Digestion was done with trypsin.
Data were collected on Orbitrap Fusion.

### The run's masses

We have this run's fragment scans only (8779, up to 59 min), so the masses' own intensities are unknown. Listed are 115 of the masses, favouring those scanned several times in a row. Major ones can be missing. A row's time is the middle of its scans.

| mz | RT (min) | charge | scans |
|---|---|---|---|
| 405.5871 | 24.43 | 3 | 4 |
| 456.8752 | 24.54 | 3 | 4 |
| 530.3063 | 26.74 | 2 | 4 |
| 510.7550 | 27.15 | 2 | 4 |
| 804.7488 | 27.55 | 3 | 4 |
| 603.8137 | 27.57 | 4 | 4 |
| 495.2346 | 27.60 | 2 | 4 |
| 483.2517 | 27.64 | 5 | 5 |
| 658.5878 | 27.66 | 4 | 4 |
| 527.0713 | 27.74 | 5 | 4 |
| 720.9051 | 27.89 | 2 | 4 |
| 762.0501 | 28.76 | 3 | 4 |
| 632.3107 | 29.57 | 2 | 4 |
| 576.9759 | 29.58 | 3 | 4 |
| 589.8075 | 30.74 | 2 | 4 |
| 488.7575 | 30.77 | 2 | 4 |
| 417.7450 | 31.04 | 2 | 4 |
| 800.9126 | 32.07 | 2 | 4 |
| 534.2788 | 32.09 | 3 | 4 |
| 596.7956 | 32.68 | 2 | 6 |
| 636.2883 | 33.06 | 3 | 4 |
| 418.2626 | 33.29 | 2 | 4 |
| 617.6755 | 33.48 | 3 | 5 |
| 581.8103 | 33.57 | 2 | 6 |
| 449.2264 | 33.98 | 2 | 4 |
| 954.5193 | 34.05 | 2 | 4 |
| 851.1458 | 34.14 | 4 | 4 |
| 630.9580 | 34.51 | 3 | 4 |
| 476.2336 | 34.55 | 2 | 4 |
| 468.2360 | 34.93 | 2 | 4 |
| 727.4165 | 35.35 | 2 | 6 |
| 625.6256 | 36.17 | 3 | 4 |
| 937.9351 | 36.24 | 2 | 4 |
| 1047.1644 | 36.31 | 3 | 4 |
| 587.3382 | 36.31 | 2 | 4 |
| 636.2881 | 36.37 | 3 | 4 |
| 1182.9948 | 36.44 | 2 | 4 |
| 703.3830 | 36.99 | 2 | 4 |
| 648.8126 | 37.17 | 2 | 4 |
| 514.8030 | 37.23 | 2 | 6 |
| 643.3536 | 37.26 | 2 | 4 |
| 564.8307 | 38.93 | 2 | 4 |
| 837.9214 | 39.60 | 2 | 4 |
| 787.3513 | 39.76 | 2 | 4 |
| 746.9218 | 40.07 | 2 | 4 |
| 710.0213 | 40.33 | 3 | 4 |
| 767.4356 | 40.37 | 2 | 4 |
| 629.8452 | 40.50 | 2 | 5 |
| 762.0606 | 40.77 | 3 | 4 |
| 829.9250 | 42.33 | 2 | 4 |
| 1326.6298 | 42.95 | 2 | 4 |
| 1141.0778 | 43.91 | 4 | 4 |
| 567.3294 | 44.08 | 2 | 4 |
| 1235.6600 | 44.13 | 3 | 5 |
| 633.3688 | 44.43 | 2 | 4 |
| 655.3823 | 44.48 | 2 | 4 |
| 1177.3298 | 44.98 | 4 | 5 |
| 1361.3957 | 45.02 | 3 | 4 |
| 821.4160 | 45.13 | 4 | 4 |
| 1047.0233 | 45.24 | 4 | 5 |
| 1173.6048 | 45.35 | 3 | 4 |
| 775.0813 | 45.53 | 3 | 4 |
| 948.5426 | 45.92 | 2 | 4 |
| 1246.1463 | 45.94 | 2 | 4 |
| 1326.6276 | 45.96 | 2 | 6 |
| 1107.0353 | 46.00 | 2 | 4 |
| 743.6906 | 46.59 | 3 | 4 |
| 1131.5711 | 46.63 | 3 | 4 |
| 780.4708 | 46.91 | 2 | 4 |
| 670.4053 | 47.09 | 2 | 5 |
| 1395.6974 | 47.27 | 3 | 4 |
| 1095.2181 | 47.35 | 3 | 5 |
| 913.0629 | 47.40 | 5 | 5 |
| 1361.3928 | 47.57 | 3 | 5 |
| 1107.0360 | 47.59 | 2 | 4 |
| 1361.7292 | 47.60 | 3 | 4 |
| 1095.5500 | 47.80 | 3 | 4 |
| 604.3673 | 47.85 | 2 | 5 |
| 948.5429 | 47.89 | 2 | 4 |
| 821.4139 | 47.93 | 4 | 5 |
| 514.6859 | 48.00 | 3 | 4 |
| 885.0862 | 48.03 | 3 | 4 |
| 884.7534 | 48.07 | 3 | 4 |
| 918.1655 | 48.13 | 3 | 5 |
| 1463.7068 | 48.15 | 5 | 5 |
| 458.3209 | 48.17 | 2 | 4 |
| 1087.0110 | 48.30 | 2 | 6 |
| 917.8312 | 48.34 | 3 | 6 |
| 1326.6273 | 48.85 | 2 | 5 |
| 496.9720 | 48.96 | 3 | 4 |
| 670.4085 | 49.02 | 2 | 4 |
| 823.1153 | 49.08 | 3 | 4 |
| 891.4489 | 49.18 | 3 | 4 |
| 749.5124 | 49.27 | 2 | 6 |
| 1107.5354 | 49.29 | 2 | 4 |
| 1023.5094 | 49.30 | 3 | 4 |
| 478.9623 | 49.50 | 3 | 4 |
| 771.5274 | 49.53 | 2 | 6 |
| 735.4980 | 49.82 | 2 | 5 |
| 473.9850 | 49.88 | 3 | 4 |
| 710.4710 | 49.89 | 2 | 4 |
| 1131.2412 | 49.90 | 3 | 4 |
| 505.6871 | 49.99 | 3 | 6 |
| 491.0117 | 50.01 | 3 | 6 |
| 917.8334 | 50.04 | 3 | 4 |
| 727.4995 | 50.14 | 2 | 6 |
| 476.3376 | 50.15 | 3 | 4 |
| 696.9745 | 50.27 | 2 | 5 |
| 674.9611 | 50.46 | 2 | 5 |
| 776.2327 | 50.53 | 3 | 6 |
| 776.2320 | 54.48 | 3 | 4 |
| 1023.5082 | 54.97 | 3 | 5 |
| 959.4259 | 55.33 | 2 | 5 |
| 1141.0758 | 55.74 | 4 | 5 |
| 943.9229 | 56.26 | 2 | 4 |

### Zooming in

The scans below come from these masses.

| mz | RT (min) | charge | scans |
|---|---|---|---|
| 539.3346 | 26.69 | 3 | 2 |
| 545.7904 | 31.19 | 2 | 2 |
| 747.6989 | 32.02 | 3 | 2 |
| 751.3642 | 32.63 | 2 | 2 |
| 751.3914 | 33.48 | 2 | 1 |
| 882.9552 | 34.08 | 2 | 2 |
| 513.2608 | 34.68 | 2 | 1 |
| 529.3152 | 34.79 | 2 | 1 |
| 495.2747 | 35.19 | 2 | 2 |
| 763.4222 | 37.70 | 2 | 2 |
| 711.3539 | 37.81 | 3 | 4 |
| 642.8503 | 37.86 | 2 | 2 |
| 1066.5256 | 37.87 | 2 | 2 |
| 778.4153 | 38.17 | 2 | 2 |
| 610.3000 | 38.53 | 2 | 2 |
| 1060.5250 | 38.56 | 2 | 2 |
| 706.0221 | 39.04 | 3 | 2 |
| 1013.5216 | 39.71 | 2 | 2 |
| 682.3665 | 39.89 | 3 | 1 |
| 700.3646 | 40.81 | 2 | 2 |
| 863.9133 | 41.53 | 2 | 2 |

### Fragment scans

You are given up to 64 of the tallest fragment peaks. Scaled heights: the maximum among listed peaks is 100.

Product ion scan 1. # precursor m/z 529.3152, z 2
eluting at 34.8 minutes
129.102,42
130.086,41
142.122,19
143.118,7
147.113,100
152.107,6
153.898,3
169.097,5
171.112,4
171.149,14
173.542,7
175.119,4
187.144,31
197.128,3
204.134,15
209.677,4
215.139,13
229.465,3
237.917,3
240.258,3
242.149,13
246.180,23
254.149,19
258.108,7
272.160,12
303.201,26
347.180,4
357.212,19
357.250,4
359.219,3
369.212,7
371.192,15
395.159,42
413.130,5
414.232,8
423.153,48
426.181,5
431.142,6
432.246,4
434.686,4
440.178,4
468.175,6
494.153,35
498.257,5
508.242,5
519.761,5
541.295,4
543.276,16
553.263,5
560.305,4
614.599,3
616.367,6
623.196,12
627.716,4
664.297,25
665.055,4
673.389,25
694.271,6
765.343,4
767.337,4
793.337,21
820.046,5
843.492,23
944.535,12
What each peak is:
147.113: y1
129.102: y1-H2O
130.086: y1-NH3
187.144: a2
673.389: y5
246.180: y2
843.492: y7
254.149: b3-H2O
543.276: y4-NH3
215.139: b2
944.535: y8
272.160: b3
414.232: y3-H2O
432.246: y3
560.305: y4
541.295: internal ILQE[Carbamidomethyl]
197.128: b2-H2O
Rank 1: LTGILQE[Carbamidomethyl]VK [75%] / another sequence or form [25%]

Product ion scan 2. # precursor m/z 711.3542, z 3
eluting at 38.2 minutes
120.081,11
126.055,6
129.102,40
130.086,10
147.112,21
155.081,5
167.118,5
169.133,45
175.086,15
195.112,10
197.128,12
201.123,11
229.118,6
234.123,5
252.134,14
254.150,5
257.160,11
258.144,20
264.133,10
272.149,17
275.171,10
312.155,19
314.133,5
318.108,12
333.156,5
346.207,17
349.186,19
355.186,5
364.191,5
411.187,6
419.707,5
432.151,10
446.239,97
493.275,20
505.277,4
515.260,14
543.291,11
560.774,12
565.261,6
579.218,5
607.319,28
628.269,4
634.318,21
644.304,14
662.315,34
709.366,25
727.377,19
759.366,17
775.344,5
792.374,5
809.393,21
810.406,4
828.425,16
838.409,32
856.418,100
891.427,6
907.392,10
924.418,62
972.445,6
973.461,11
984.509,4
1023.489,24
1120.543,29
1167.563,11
What each peak is:
446.239: internal PPPPG
924.418: y7
129.102: a2
1120.543: y9
607.319: y5
1023.489: y8
147.112: y1
809.393: y6
258.144: y2-NH3
493.275: y4
349.186: internal PPPG
312.155: internal PVD
346.207: y3
252.134: internal PPG
560.774: y9^2+
120.081: imm F
257.160: y2-H2O
543.291: internal PPPPGP
130.086: y1-NH3
432.151: internal DW[Oxidation]N
275.171: y2
907.392: y7-NH3
565.261: internal PGPPSE
891.427: y16^2+
411.187: internal PPSE
775.344: internal PVDW[Oxidation]NF
579.218: internal DW[Oxidation]NF
254.150: b3
314.133: internal PSE
333.156: internal NFA
628.269: internal PVDW[Oxidation]N
Rank 1: GVPPPPGPPSEPVDW[Oxidation]NFAQK [90%]

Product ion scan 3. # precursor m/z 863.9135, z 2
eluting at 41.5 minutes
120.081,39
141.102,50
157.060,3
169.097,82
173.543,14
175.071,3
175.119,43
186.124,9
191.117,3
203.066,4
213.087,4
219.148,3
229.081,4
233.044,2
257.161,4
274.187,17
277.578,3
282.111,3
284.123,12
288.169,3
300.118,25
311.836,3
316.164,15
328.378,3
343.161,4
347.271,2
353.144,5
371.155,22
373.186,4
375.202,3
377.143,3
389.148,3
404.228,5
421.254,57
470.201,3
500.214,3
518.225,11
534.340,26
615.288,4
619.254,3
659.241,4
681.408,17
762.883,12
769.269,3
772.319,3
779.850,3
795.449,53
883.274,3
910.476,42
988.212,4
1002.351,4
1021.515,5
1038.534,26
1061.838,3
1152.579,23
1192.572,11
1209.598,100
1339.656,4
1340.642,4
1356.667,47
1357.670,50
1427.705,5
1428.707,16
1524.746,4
What each peak is:
1209.598: y10
169.097: internal PA
421.254: y3
795.449: y6
1357.670: y11 isotope
141.102: internal PA-CO
1356.667: y11
175.119: y1
910.476: y7
120.081: imm F
534.340: y4
1038.534: y8
300.118: b3
1152.579: y9
371.155: b4
274.187: y2
681.408: y5
316.164: internal PAF
762.883: y13^2+
284.123: internal DPA
1192.572: y10-NH3
518.225: b5
1427.705: y12
1021.515: y8-NH3
404.228: y3-NH3
353.144: b4-H2O
343.161: a4
213.087: internal DP
373.186: internal PAFG
257.161: y2-NH3
1524.746: y13
203.066: b2
615.288: internal PAFGNQ
175.071: a2
500.214: b5-H2O
375.202: internal NFI
377.143: internal DNF
282.111: b3-H2O
Rank 1: SDPAFGNQDNFIFVR [99%]

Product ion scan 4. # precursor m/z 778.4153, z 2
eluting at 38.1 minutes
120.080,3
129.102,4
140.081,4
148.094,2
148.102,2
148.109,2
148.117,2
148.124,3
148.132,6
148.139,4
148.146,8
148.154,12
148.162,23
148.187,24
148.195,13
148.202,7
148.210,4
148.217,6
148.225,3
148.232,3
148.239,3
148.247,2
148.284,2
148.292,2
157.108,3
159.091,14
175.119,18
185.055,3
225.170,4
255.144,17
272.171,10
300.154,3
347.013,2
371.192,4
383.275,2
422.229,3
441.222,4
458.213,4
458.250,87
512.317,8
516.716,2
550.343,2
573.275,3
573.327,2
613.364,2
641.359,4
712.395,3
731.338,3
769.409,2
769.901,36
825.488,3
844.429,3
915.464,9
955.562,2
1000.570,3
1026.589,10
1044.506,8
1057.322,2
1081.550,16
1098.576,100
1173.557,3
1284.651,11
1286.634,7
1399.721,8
What each peak is:
1098.576: b10
458.250: y3
769.901: prec-NH3^2+
175.119: y1
255.144: y2-NH3
1081.550: b10-NH3
159.091: imm W
1284.651: b11
272.171: y2
915.464: y8
1044.506: y9
512.317: b4
1399.721: y12
1286.634: y11
641.359: b5
441.222: y3-NH3
844.429: y7
157.108: y1-H2O
1173.557: y10
712.395: b6
825.488: b7
731.338: y6
573.275: y4
769.409: prec-H2O^2+
383.275: b3
613.364: a5
Rank 1: RLLEEALSADWPR [99%]

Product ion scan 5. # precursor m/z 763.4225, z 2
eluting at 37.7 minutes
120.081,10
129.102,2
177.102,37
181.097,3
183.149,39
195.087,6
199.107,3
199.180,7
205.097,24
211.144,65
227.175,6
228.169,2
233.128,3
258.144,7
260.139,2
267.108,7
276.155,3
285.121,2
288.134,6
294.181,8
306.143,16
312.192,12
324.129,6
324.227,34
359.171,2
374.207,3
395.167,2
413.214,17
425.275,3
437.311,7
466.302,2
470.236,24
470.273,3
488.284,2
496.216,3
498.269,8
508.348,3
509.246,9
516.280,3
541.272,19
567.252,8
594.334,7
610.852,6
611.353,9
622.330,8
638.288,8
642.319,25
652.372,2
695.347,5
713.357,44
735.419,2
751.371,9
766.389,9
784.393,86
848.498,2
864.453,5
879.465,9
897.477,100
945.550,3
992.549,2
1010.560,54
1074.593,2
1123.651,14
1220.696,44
What each peak is:
897.477: y9
784.393: y8
211.144: internal PL
1010.560: y10
1220.696: y12
713.357: y7
183.149: internal PL-CO
177.102: a2
324.227: internal PLI
642.319: y6
470.236: y4
205.097: b2
541.272: y5
413.214: y3
306.143: b3
1123.651: y11
312.192: internal TPL
120.081: imm F
766.389: y8-H2O
611.353: b6-H2O
879.465: y9-H2O
294.181: internal TPL-H2O
498.269: b5-H2O
437.311: internal PLIL
199.180: internal LI-CO
267.108: internal HE
258.144: y2-H2O
288.134: b3-H2O
227.175: internal LI
195.087: internal GH
610.852: y12^2+
324.129: internal GHE
695.347: y7-H2O
199.107: internal TP
181.097: internal TP-H2O
508.348: internal PLILA
276.155: y2
425.275: internal TPLI
516.280: b5
652.372: y13-H2O^2+
992.549: y10-H2O
129.102: y1-H2O
488.284: a5
395.167: internal AGHE
Rank 1: GFTPLILAATAGHEK [99%]

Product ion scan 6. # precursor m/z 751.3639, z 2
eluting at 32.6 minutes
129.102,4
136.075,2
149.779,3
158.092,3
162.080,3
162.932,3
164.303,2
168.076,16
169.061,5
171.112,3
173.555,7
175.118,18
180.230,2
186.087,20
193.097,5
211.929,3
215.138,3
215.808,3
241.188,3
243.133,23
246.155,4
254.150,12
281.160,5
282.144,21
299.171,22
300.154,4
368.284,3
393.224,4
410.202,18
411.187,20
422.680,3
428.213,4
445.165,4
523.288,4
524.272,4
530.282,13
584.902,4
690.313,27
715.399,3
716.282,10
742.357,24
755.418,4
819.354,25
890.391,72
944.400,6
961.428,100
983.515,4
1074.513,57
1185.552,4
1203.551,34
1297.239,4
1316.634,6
What each peak is:
961.428: y8
890.391: y7
1074.513: y9
1203.551: y10
690.313: y5
819.354: y6
742.357: prec-H2O^2+
243.133: internal LE
299.171: b3
282.144: b3-NH3
411.187: b4-NH3
186.087: b2
175.118: y1
410.202: b4-H2O
168.076: b2-H2O
530.282: y4
1316.634: y11
944.400: y8-NH3
281.160: b3-H2O
169.061: b2-NH3
523.288: b5-H2O
428.213: b4
1185.552: y10-H2O
393.224: y3
524.272: b5-NH3
300.154: internal GLE
445.165: internal C[Carbamidomethyl]HF
246.155: y2
215.138: internal LE-CO
171.112: internal GL
158.092: a2
Rank 1: QGLELAAEC[Carbamidomethyl]HFAR [99%]

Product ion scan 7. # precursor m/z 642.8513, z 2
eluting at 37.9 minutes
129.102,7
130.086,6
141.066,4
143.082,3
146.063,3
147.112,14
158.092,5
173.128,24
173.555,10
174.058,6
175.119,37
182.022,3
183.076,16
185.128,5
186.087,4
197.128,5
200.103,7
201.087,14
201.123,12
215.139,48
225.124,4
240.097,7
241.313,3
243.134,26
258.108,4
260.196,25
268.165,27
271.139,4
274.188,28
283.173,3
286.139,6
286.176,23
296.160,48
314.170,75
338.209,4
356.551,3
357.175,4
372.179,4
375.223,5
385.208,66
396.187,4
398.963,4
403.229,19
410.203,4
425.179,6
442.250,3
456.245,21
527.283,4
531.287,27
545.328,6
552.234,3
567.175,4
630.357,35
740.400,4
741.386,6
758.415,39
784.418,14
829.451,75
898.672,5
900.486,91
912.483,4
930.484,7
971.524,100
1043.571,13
What each peak is:
971.524: y9
900.486: y8
314.170: b3
829.451: y7
385.208: b4
296.160: b3-H2O
758.415: y6
175.119: y1
630.357: y5
274.188: y2
531.287: y4
173.128: internal SL-CO
286.176: a3
456.245: b5
403.229: y3
183.076: b2-H2O
201.087: b2
201.123: internal SL
200.103: internal AQ
240.097: internal QE-H2O
741.386: y6-NH3
185.128: internal LA
158.092: y1-NH3
527.283: b6
258.108: internal QE
271.139: internal AAQ
740.400: y6-H2O
357.175: internal VQE
143.082: internal AA
Rank 1: [Acetyl]-ASLAAAQVQEVR [50%] / [Acetyl]-ASIAAAQVQEVR [50%]
Probable co-eluting peptide: ELLEQQGIDIK (2+), giving y1 147.112, b2 243.134, y2 260.196, y3 375.223, y5 545.328, y8 930.484, y9 1043.571

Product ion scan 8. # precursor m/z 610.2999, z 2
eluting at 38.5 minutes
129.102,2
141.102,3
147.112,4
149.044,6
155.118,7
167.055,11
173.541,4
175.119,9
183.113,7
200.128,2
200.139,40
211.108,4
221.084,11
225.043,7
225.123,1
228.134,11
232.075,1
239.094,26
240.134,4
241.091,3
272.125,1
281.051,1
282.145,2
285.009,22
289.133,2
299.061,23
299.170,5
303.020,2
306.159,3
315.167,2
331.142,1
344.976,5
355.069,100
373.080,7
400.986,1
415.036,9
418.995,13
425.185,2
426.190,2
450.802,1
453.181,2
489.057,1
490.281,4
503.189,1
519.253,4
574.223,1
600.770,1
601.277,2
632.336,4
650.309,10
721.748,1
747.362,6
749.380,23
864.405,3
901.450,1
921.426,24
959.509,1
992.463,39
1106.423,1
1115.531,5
What each peak is:
200.139: a2
992.463: y9
921.426: y8
749.380: y6
228.134: b2
650.309: y5
175.119: y1
299.170: b3
490.281: y4
211.108: b2-NH3
864.405: y7
306.159: y2
282.145: b3-NH3
289.133: y2-NH3
331.142: internal VC[Carbamidomethyl]A
272.125: internal GDV
Rank 1: NLAGDVC[Carbamidomethyl]AIMR [99%]

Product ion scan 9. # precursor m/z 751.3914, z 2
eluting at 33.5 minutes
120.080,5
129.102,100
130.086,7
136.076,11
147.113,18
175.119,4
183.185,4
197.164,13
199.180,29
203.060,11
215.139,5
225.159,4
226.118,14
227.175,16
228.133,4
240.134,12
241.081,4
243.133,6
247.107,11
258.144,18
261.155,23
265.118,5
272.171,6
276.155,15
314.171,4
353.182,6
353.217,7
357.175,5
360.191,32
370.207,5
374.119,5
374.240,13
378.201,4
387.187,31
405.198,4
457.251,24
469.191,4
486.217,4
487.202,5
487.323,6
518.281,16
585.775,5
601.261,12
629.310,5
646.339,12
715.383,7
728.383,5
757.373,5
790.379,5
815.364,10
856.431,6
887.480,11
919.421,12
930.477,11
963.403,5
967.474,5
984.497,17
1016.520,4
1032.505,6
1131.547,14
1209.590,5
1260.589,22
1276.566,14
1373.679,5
What each peak is:
129.102: y1-H2O
387.187: y3-H2O
1260.589: y10
258.144: y2-H2O
147.113: y1
984.497: b8
518.281: y4
276.155: y2
1131.547: y9
646.339: y5
887.480: y7
130.086: y1-NH3
353.217: b3-H2O
856.431: b7
374.119: internal EDE
757.373: y6-NH3
728.383: b6
629.310: y5-NH3
967.474: b8-NH3
487.202: internal LEDE
1209.590: b10-NH3
370.207: internal LQQ
1373.679: y11
486.217: internal DELQ
225.159: b2-NH3
405.198: y3
1016.520: y8
Rank 1: KLEDELQQIEEK [99%]

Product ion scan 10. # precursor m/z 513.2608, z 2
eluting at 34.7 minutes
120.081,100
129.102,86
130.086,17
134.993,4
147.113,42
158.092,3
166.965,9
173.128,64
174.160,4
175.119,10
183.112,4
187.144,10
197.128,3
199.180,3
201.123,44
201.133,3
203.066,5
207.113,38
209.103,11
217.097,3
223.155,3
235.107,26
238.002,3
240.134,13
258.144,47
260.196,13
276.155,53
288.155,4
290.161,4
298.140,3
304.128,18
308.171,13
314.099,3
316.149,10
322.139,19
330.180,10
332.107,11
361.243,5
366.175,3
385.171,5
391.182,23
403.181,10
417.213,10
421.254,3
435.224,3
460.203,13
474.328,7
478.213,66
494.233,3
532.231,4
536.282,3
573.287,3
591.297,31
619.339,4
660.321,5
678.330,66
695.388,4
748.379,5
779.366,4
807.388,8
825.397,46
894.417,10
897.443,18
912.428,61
What each peak is:
120.081: imm F
129.102: y1-H2O
478.213: y4
678.330: y6
173.128: a2
912.428: y8
276.155: y2
258.144: y2-H2O
825.397: y7
201.123: b2
147.113: y1
207.113: internal SF-CO
591.297: y5
235.107: internal SF
391.182: y3
322.139: internal SFS
304.128: internal SFS-H2O
130.086: y1-NH3
460.203: y4-H2O
332.107: internal SDE
316.149: internal LSD
417.213: b4-H2O
330.180: b3-H2O
403.181: internal SLSD
894.417: y8-H2O
807.388: y7-H2O
660.321: y6-H2O
203.066: internal SD
288.155: internal SLS
183.112: b2-H2O
298.140: internal LSD-H2O
314.099: internal SDE-H2O
217.097: internal SF-H2O
573.287: y5-H2O
435.224: b4
Rank 1: ISFSLSDEK [99%]

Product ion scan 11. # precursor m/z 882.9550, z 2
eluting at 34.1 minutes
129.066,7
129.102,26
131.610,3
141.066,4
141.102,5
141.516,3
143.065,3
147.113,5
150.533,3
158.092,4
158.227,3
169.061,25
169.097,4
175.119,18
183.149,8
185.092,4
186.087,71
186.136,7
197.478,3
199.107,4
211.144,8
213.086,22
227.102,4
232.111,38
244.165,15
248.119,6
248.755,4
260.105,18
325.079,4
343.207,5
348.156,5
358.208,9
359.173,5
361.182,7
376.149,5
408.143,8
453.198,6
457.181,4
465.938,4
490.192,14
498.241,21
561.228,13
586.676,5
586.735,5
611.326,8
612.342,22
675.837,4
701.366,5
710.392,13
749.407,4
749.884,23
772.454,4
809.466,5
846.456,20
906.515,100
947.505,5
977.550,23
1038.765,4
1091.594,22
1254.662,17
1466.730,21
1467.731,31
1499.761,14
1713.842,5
What each peak is:
906.515: y8
186.087: b2
1467.731: y13 isotope
169.061: b2-NH3
977.550: y9
213.086: internal PD
1091.594: y10
498.241: y4
1466.730: y13
175.119: y1
1254.662: y11
490.192: internal PDYN
561.228: internal PDYNA
710.392: y6
611.326: y5
183.149: internal LP-CO
211.144: internal LP
361.182: y3
809.466: y7
141.102: internal AP-CO
376.149: internal PDY
185.092: internal PD-CO
158.092: a2
169.097: internal AP
Rank 1: GQLPDYNAPVVLHADR [99%]

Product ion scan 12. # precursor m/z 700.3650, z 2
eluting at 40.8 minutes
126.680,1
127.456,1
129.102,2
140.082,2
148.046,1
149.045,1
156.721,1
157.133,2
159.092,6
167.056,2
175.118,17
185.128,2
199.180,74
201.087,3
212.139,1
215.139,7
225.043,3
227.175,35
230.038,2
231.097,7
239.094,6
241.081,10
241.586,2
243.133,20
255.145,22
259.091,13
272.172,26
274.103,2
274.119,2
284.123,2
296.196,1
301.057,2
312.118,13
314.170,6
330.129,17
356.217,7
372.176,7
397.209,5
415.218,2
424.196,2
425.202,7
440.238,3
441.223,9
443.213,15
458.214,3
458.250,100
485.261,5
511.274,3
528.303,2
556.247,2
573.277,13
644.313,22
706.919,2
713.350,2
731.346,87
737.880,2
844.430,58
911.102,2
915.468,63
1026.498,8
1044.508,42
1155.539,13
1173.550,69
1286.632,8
Compared with scan 4, this peptide measures about 156.10 Da lighter. Recurring here: that scan's y3, y4, y6, y7, y8, y9, y10 and y11. Moved by the same mass: scan 4's b3 to 227.175 (b2 here), b4 to 356.217 (b3 here), b5 to 485.261 (b4 here).
What each peak is:
458.250: y3
731.346: y6
199.180: a2
1173.550: y10
915.468: y8
844.430: y7
1044.508: y9
227.175: b2
272.172: y2
255.145: y2-NH3
644.313: y5
243.133: internal LE
175.118: y1
330.129: internal EEA
443.213: internal LEEA
573.277: y4
259.091: internal EE
1155.539: y10-H2O
312.118: internal EEA-H2O
241.081: internal EE-H2O
441.223: y3-NH3
1026.498: y9-H2O
1286.632: y11
215.139: internal LE-CO
356.217: b3
231.097: internal EE-CO
372.176: internal LEE
314.170: internal EAL
159.092: imm W
485.261: b4
440.238: y3-H2O
201.087: internal EA
274.103: internal SAD
157.133: internal AL-CO
556.247: y4-NH3
185.128: internal AL
Rank 1: LLEEALSADWPR [99%]

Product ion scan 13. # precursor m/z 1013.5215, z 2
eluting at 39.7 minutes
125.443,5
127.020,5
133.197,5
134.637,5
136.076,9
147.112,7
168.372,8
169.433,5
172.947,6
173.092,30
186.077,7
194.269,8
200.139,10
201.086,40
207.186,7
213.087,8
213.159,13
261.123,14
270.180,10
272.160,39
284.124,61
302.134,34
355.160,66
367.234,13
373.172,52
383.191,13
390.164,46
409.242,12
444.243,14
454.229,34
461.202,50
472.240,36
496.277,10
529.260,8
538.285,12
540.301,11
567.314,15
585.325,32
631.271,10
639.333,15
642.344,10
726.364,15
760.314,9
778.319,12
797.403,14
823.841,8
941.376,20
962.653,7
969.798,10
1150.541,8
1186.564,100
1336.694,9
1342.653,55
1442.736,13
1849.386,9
What each peak is:
1186.564: y10
355.160: b4-H2O
284.124: b3-H2O
1342.653: y12
373.172: b4
461.202: internal PYEA
390.164: internal PYE
201.086: b2
272.160: internal TAV
472.240: b5
302.134: b3
454.229: b5-H2O
585.325: b6
173.092: a2
726.364: y6
639.333: y5
567.314: b6-H2O
797.403: y7
261.123: internal PY
444.243: a5
213.159: internal VL
409.242: y3
538.285: y4
270.180: internal LVG
136.076: imm Y
147.112: y1
Rank 1: AETAVLVGVPYEASTEYVK [99%]

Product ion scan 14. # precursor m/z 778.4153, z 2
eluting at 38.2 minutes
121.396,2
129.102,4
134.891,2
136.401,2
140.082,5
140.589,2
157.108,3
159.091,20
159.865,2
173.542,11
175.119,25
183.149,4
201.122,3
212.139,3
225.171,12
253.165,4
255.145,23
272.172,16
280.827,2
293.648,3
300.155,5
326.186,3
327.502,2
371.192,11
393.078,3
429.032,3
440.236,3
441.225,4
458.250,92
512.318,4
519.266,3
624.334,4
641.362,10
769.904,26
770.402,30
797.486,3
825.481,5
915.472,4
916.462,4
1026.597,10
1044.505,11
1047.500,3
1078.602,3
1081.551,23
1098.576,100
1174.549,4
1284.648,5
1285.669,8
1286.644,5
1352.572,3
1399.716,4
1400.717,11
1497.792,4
The same precursor as scan 4 and at about the same time. Shared peaks include scan 4's b11, y1, y2, y3, y8, y9, y11 and y12.
What each peak is:
1098.576: b10
458.250: y3
770.402: prec-NH3^2+ isotope
769.904: prec-NH3^2+
175.119: y1
255.145: y2-NH3
1081.551: b10-NH3
159.091: imm W
272.172: y2
1044.505: y9
641.362: b5
1284.648: b11
825.481: b7
1286.644: y11
1399.716: y12
915.472: y8
441.225: y3-NH3
512.318: b4
624.334: b5-NH3
253.165: b2-NH3
157.108: y1-H2O
440.236: y3-H2O
201.122: internal LS
797.486: a7
Rank 1: RLLEEALSADWPR [99%]

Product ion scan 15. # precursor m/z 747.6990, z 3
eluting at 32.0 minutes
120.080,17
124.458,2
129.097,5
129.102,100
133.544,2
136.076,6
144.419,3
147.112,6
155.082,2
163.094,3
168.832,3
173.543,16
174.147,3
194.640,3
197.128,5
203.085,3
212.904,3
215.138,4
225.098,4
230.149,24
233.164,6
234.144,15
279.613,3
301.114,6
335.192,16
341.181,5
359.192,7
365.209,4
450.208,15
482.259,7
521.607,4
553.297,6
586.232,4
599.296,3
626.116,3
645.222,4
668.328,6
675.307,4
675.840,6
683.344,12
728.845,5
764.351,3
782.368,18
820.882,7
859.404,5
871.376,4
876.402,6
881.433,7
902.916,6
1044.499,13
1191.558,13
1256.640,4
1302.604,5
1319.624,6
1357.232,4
What each peak is:
129.102: y1-H2O
230.149: b2
782.368: y7
120.080: imm F
335.192: y3
234.144: y2
450.208: internal PSHQ
1044.499: y9
1191.558: y10
359.192: b3
482.259: y4
881.433: y8
820.882: y14^2+
553.297: y5
668.328: y6
136.076: imm Y
1319.624: y11
301.114: internal NDA
147.112: y1
876.402: y15-H2O^2+
728.845: y12^2+
341.181: b3-H2O
1302.604: y11-NH3
225.098: internal SH
599.296: b10^2+
764.351: y7-H2O
Rank 1: TKEIEPSHQFYVNDAFTSK [99%]

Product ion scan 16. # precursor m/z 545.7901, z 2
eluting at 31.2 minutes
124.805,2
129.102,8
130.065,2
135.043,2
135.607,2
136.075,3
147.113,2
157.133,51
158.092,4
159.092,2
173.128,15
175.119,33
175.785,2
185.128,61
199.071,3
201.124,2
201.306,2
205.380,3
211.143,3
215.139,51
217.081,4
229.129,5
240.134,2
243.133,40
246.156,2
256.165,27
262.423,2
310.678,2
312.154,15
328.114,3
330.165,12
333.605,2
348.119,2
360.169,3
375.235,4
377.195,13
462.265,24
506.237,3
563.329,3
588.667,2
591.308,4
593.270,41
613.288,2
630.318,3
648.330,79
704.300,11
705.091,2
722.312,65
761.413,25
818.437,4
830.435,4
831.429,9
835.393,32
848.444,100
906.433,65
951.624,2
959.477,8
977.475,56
What each peak is:
848.444: y8
648.330: y6
215.139: a2
243.133: b2
175.119: y1
761.413: y7
462.265: y4
173.128: internal SL-CO
312.154: b3-H2O
330.165: b3
959.477: y9-H2O
830.435: y8-H2O
591.308: y5
158.092: y1-NH3
217.081: internal ES
375.235: y3
630.318: y6-H2O
199.071: internal ES-H2O
201.124: internal SL
Rank 1: LESLGESSLR [99%]
Probable co-eluting peptide: IAAIESEMAR (2+), giving b2 185.128, y2 246.156, b3 256.165, y3 377.195, y4 506.237, y5 593.270, y6 722.312, y7 835.393, y8 906.433, y9 977.475

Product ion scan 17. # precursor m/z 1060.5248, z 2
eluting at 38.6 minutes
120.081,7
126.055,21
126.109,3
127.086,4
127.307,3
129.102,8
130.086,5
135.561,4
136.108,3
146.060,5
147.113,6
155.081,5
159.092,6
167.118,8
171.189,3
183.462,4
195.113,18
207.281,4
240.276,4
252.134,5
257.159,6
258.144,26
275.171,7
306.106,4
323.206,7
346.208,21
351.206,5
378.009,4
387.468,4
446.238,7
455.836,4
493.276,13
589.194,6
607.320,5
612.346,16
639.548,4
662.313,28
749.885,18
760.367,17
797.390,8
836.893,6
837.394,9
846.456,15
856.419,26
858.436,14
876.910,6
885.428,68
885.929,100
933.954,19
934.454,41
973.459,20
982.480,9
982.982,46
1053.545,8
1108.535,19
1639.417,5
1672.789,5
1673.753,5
Compared with scan 2, this peptide measures about 12.01 Da lighter. The peaks in common include that scan's y1, y2, y3, y4 and y5. Shifted by that mass, divided by the ion's charge: that scan's y6 to 797.390, y9 to 1108.535, y16^2+ to 885.428.
What each peak is:
885.929: y16^2+ isotope
885.428: y16^2+
934.454: y17^2+ isotope
258.144: y2-NH3
346.208: y3
933.954: y17^2+
1108.535: y9
493.276: y4
837.394: y15^2+ isotope
982.480: y18^2+
129.102: a2
797.390: y6
120.081: imm F
323.206: a4
275.171: y2
446.238: internal PPPPG
159.092: imm W
257.159: y2-H2O
147.113: y1
836.893: y15^2+
876.910: y16-NH3^2+
1672.789: y15
607.320: y5
130.086: y1-NH3
351.206: b4
252.134: internal PPG
Rank 1: GVPPPPGPPSEPVDW[Trp->Kynurenin]NFAQK [90%]

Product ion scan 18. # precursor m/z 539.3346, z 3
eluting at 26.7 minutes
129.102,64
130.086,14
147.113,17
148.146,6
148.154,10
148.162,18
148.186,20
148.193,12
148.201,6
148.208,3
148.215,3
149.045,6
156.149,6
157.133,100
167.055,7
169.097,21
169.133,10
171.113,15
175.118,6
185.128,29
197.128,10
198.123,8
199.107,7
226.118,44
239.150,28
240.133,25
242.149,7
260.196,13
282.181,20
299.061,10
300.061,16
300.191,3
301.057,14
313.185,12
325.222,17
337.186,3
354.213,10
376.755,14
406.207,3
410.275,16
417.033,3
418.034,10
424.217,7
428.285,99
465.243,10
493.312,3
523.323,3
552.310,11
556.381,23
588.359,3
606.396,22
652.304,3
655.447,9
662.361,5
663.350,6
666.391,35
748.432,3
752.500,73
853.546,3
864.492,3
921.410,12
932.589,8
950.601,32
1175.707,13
What each peak is:
157.133: a2
428.285: y4
752.500: y7
129.102: y1-H2O
226.118: internal PQ
666.391: b6
950.601: y9
185.128: b2
556.381: y5
606.396: internal PVKPAI
169.097: internal PA
282.181: internal PAI
325.222: internal PVK
147.113: y1
410.275: y4-H2O
171.113: internal PT-CO
130.086: y1-NH3
376.755: y7^2+
1175.707: y11
260.196: y2
313.185: b3
354.213: internal QKP
169.133: internal PV-CO
197.128: internal PV
655.447: y6
198.123: internal PQ-CO
932.589: y9-H2O
242.149: internal LQ
424.217: internal PQPT
199.107: internal PT
864.492: b8
853.546: y8
493.312: internal PVKPA
523.323: internal PTPVK
588.359: y11^2+
Rank 1: ALQKPQPTPVKPAIK [99%]

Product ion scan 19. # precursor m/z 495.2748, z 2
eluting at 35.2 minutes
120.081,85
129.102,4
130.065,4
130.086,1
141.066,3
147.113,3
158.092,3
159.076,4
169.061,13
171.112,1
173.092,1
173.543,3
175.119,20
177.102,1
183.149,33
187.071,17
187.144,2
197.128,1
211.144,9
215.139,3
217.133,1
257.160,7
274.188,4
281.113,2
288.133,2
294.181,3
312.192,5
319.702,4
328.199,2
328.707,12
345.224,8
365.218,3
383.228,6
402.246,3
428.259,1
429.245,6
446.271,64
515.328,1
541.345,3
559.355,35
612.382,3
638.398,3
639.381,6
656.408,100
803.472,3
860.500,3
What each peak is:
656.408: y6
120.081: imm F
446.271: y4
559.355: y5
183.149: internal PI-CO
175.119: y1
187.071: b2
169.061: b2-H2O
328.707: y6^2+
211.144: internal PI
345.224: y3
257.160: y2-NH3
383.228: internal PITA
429.245: y4-NH3
639.381: y6-NH3
312.192: internal PIT
274.188: y2
159.076: a2
319.702: y6-H2O^2+
158.092: y1-NH3
402.246: y7^2+
294.181: internal PIT-H2O
638.398: y6-H2O
860.500: y8
803.472: y7
541.345: y5-H2O
215.139: internal IT
187.144: internal IT-CO
328.199: y3-NH3
173.092: internal TA
171.112: internal AV
197.128: internal IT-H2O
428.259: y4-H2O
Rank 1: EGFPITAVR [99%]

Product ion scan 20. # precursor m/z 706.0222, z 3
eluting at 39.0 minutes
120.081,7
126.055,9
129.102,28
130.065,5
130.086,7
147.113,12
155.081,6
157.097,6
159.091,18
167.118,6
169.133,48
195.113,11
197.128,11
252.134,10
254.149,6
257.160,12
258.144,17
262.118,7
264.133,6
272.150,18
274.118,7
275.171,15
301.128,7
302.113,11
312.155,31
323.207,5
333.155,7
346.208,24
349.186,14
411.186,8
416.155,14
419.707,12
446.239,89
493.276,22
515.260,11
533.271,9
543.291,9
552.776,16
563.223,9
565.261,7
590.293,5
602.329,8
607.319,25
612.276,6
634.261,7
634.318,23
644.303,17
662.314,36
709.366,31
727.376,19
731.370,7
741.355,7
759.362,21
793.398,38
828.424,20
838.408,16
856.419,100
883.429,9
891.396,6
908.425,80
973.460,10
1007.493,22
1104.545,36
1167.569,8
Compared with scan 17, this peptide measures about 3.99 Da lighter. Shared peaks include scan 17's y1, y2, y3, y4 and y5. Moved by the same mass, divided by the ion's charge: that scan's y6 to 793.398, y9 to 1104.545, y16^2+ to 883.429.
What each peak is:
446.239: internal PPPPG
908.425: y7
793.398: y6
1104.545: y9
312.155: internal PVD
129.102: a2
607.319: y5
346.208: y3
1007.493: y8
493.276: y4
159.091: imm W
258.144: y2-NH3
552.776: y9^2+
275.171: y2
416.155: internal DWN
349.186: internal PPPG
147.113: y1
257.160: y2-H2O
252.134: internal PPG
883.429: y16^2+
543.291: internal PPPPGP
533.271: internal PPGPPS
563.223: internal DWNF
411.186: internal PPSE
602.329: b7
565.261: internal PGPPSE
120.081: imm F
130.086: y1-NH3
333.155: internal NFA
157.097: b2
254.149: b3
612.276: internal PVDWN
891.396: y7-NH3
590.293: y5-NH3
Rank 1: GVPPPPGPPSEPVDWNFAQK [99%]

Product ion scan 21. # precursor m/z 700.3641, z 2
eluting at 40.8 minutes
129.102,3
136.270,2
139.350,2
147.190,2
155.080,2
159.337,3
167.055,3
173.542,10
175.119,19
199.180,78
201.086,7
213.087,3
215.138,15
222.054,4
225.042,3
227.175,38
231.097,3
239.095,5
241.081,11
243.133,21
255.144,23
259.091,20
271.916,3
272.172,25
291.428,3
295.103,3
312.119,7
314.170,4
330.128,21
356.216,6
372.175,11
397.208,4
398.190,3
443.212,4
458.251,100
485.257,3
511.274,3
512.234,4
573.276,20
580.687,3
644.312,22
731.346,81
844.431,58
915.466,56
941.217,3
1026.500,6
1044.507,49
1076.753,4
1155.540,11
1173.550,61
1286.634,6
The same precursor as scan 12 and at about the same time. The peaks in common include that scan's y4, y5, y6, y7, y8, y9, y10 and y11.
What each peak is:
458.251: y3
731.346: y6
199.180: a2
1173.550: y10
844.431: y7
915.466: y8
1044.507: y9
227.175: b2
272.172: y2
255.144: y2-NH3
644.312: y5
243.133: internal LE
330.128: internal EEA
573.276: y4
259.091: internal EE
175.119: y1
215.138: internal LE-CO
1155.540: y10-H2O
372.175: internal LEE
241.081: internal EE-H2O
201.086: internal EA
312.119: internal EEA-H2O
356.216: b3
1286.634: y11
1026.500: y9-H2O
443.212: internal LEEA
314.170: internal EAL
485.257: b4
231.097: internal EE-CO
Rank 1: LLEEALSADWPR [99%]

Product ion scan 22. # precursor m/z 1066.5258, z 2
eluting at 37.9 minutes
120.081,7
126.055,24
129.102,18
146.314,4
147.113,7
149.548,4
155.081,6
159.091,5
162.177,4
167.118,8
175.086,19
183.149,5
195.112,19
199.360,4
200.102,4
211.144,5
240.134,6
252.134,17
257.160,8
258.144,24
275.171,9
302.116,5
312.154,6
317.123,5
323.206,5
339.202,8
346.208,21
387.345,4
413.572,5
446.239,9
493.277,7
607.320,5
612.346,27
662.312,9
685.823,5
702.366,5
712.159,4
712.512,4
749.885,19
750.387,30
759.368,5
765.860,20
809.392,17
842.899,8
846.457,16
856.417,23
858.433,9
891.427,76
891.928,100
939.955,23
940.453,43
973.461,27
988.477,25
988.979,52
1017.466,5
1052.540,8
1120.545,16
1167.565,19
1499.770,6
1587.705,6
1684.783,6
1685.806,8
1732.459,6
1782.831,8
The same neutral mass as scan 2, in a different charge state and at about the same time. The peaks in common include scan 2's y1, y2, y3, y4, y5, y6, y9 and y16^2+.
What each peak is:
891.928: y16^2+ isotope
891.427: y16^2+
988.979: y18^2+ isotope
940.453: y17^2+ isotope
988.477: y18^2+
258.144: y2-NH3
939.955: y17^2+
346.208: y3
765.860: y13^2+
129.102: a2
809.392: y6
252.134: internal PPG
1120.545: y9
446.239: internal PPPPG
275.171: y2
842.899: y15^2+
257.160: y2-H2O
147.113: y1
120.081: imm F
493.277: y4
312.154: internal PVD
1684.783: y15
607.320: y5
159.091: imm W
Rank 1: GVPPPPGPPSEPVDW[Oxidation]NFAQK [75%] / another sequence or form [25%]

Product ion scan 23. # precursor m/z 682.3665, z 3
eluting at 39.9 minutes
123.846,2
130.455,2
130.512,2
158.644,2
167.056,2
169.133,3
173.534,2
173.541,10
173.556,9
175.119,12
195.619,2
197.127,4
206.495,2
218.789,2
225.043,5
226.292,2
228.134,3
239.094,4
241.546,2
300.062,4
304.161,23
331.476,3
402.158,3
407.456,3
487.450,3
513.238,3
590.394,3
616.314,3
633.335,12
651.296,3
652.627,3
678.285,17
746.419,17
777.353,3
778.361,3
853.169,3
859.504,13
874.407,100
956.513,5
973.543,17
What each peak is:
874.407: y7
304.161: y2
678.285: y5
746.419: b6
973.543: b8
859.504: b7
175.119: y1
633.335: b5
956.513: b8-NH3
197.127: internal VP
169.133: internal VP-CO
402.158: y3-NH3
616.314: b5-NH3
777.353: y6
228.134: internal NI
Rank 1: KNINYILNVVPVMQDER [99%]

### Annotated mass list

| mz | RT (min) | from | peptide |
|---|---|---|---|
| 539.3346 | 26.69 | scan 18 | ALQKPQPTPVKPAIK |
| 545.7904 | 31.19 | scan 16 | LESLGESSLR |
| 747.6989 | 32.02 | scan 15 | TKEIEPSHQFYVNDAFTSK |
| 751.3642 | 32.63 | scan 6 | QGLELAAEC[Carbamidomethyl]HFAR |
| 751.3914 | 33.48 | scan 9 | KLEDELQQIEEK |
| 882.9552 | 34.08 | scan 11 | GQLPDYNAPVVLHADR |
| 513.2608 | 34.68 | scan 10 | ISFSLSDEK |
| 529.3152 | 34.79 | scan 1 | LTGILQE[Carbamidomethyl]VK (uncertain) |
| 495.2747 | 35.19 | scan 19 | EGFPITAVR |
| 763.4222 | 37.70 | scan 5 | GFTPLILAATAGHEK |
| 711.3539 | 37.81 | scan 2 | GVPPPPGPPSEPVDW[Oxidation]NFAQK |
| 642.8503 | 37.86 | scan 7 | [Acetyl]-ASLAAAQVQEVR (I or L uncertain) |
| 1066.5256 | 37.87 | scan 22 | GVPPPPGPPSEPVDW[Oxidation]NFAQK (uncertain) |
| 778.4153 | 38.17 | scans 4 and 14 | RLLEEALSADWPR |
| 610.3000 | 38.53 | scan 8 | NLAGDVC[Carbamidomethyl]AIMR |
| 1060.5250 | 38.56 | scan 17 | GVPPPPGPPSEPVDW[Trp->Kynurenin]NFAQK |
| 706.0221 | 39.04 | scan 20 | GVPPPPGPPSEPVDWNFAQK |
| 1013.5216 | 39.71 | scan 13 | AETAVLVGVPYEASTEYVK |
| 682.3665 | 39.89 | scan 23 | KNINYILNVVPVMQDER |
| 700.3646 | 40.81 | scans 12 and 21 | LLEEALSADWPR |
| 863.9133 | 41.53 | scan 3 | SDPAFGNQDNFIFVR |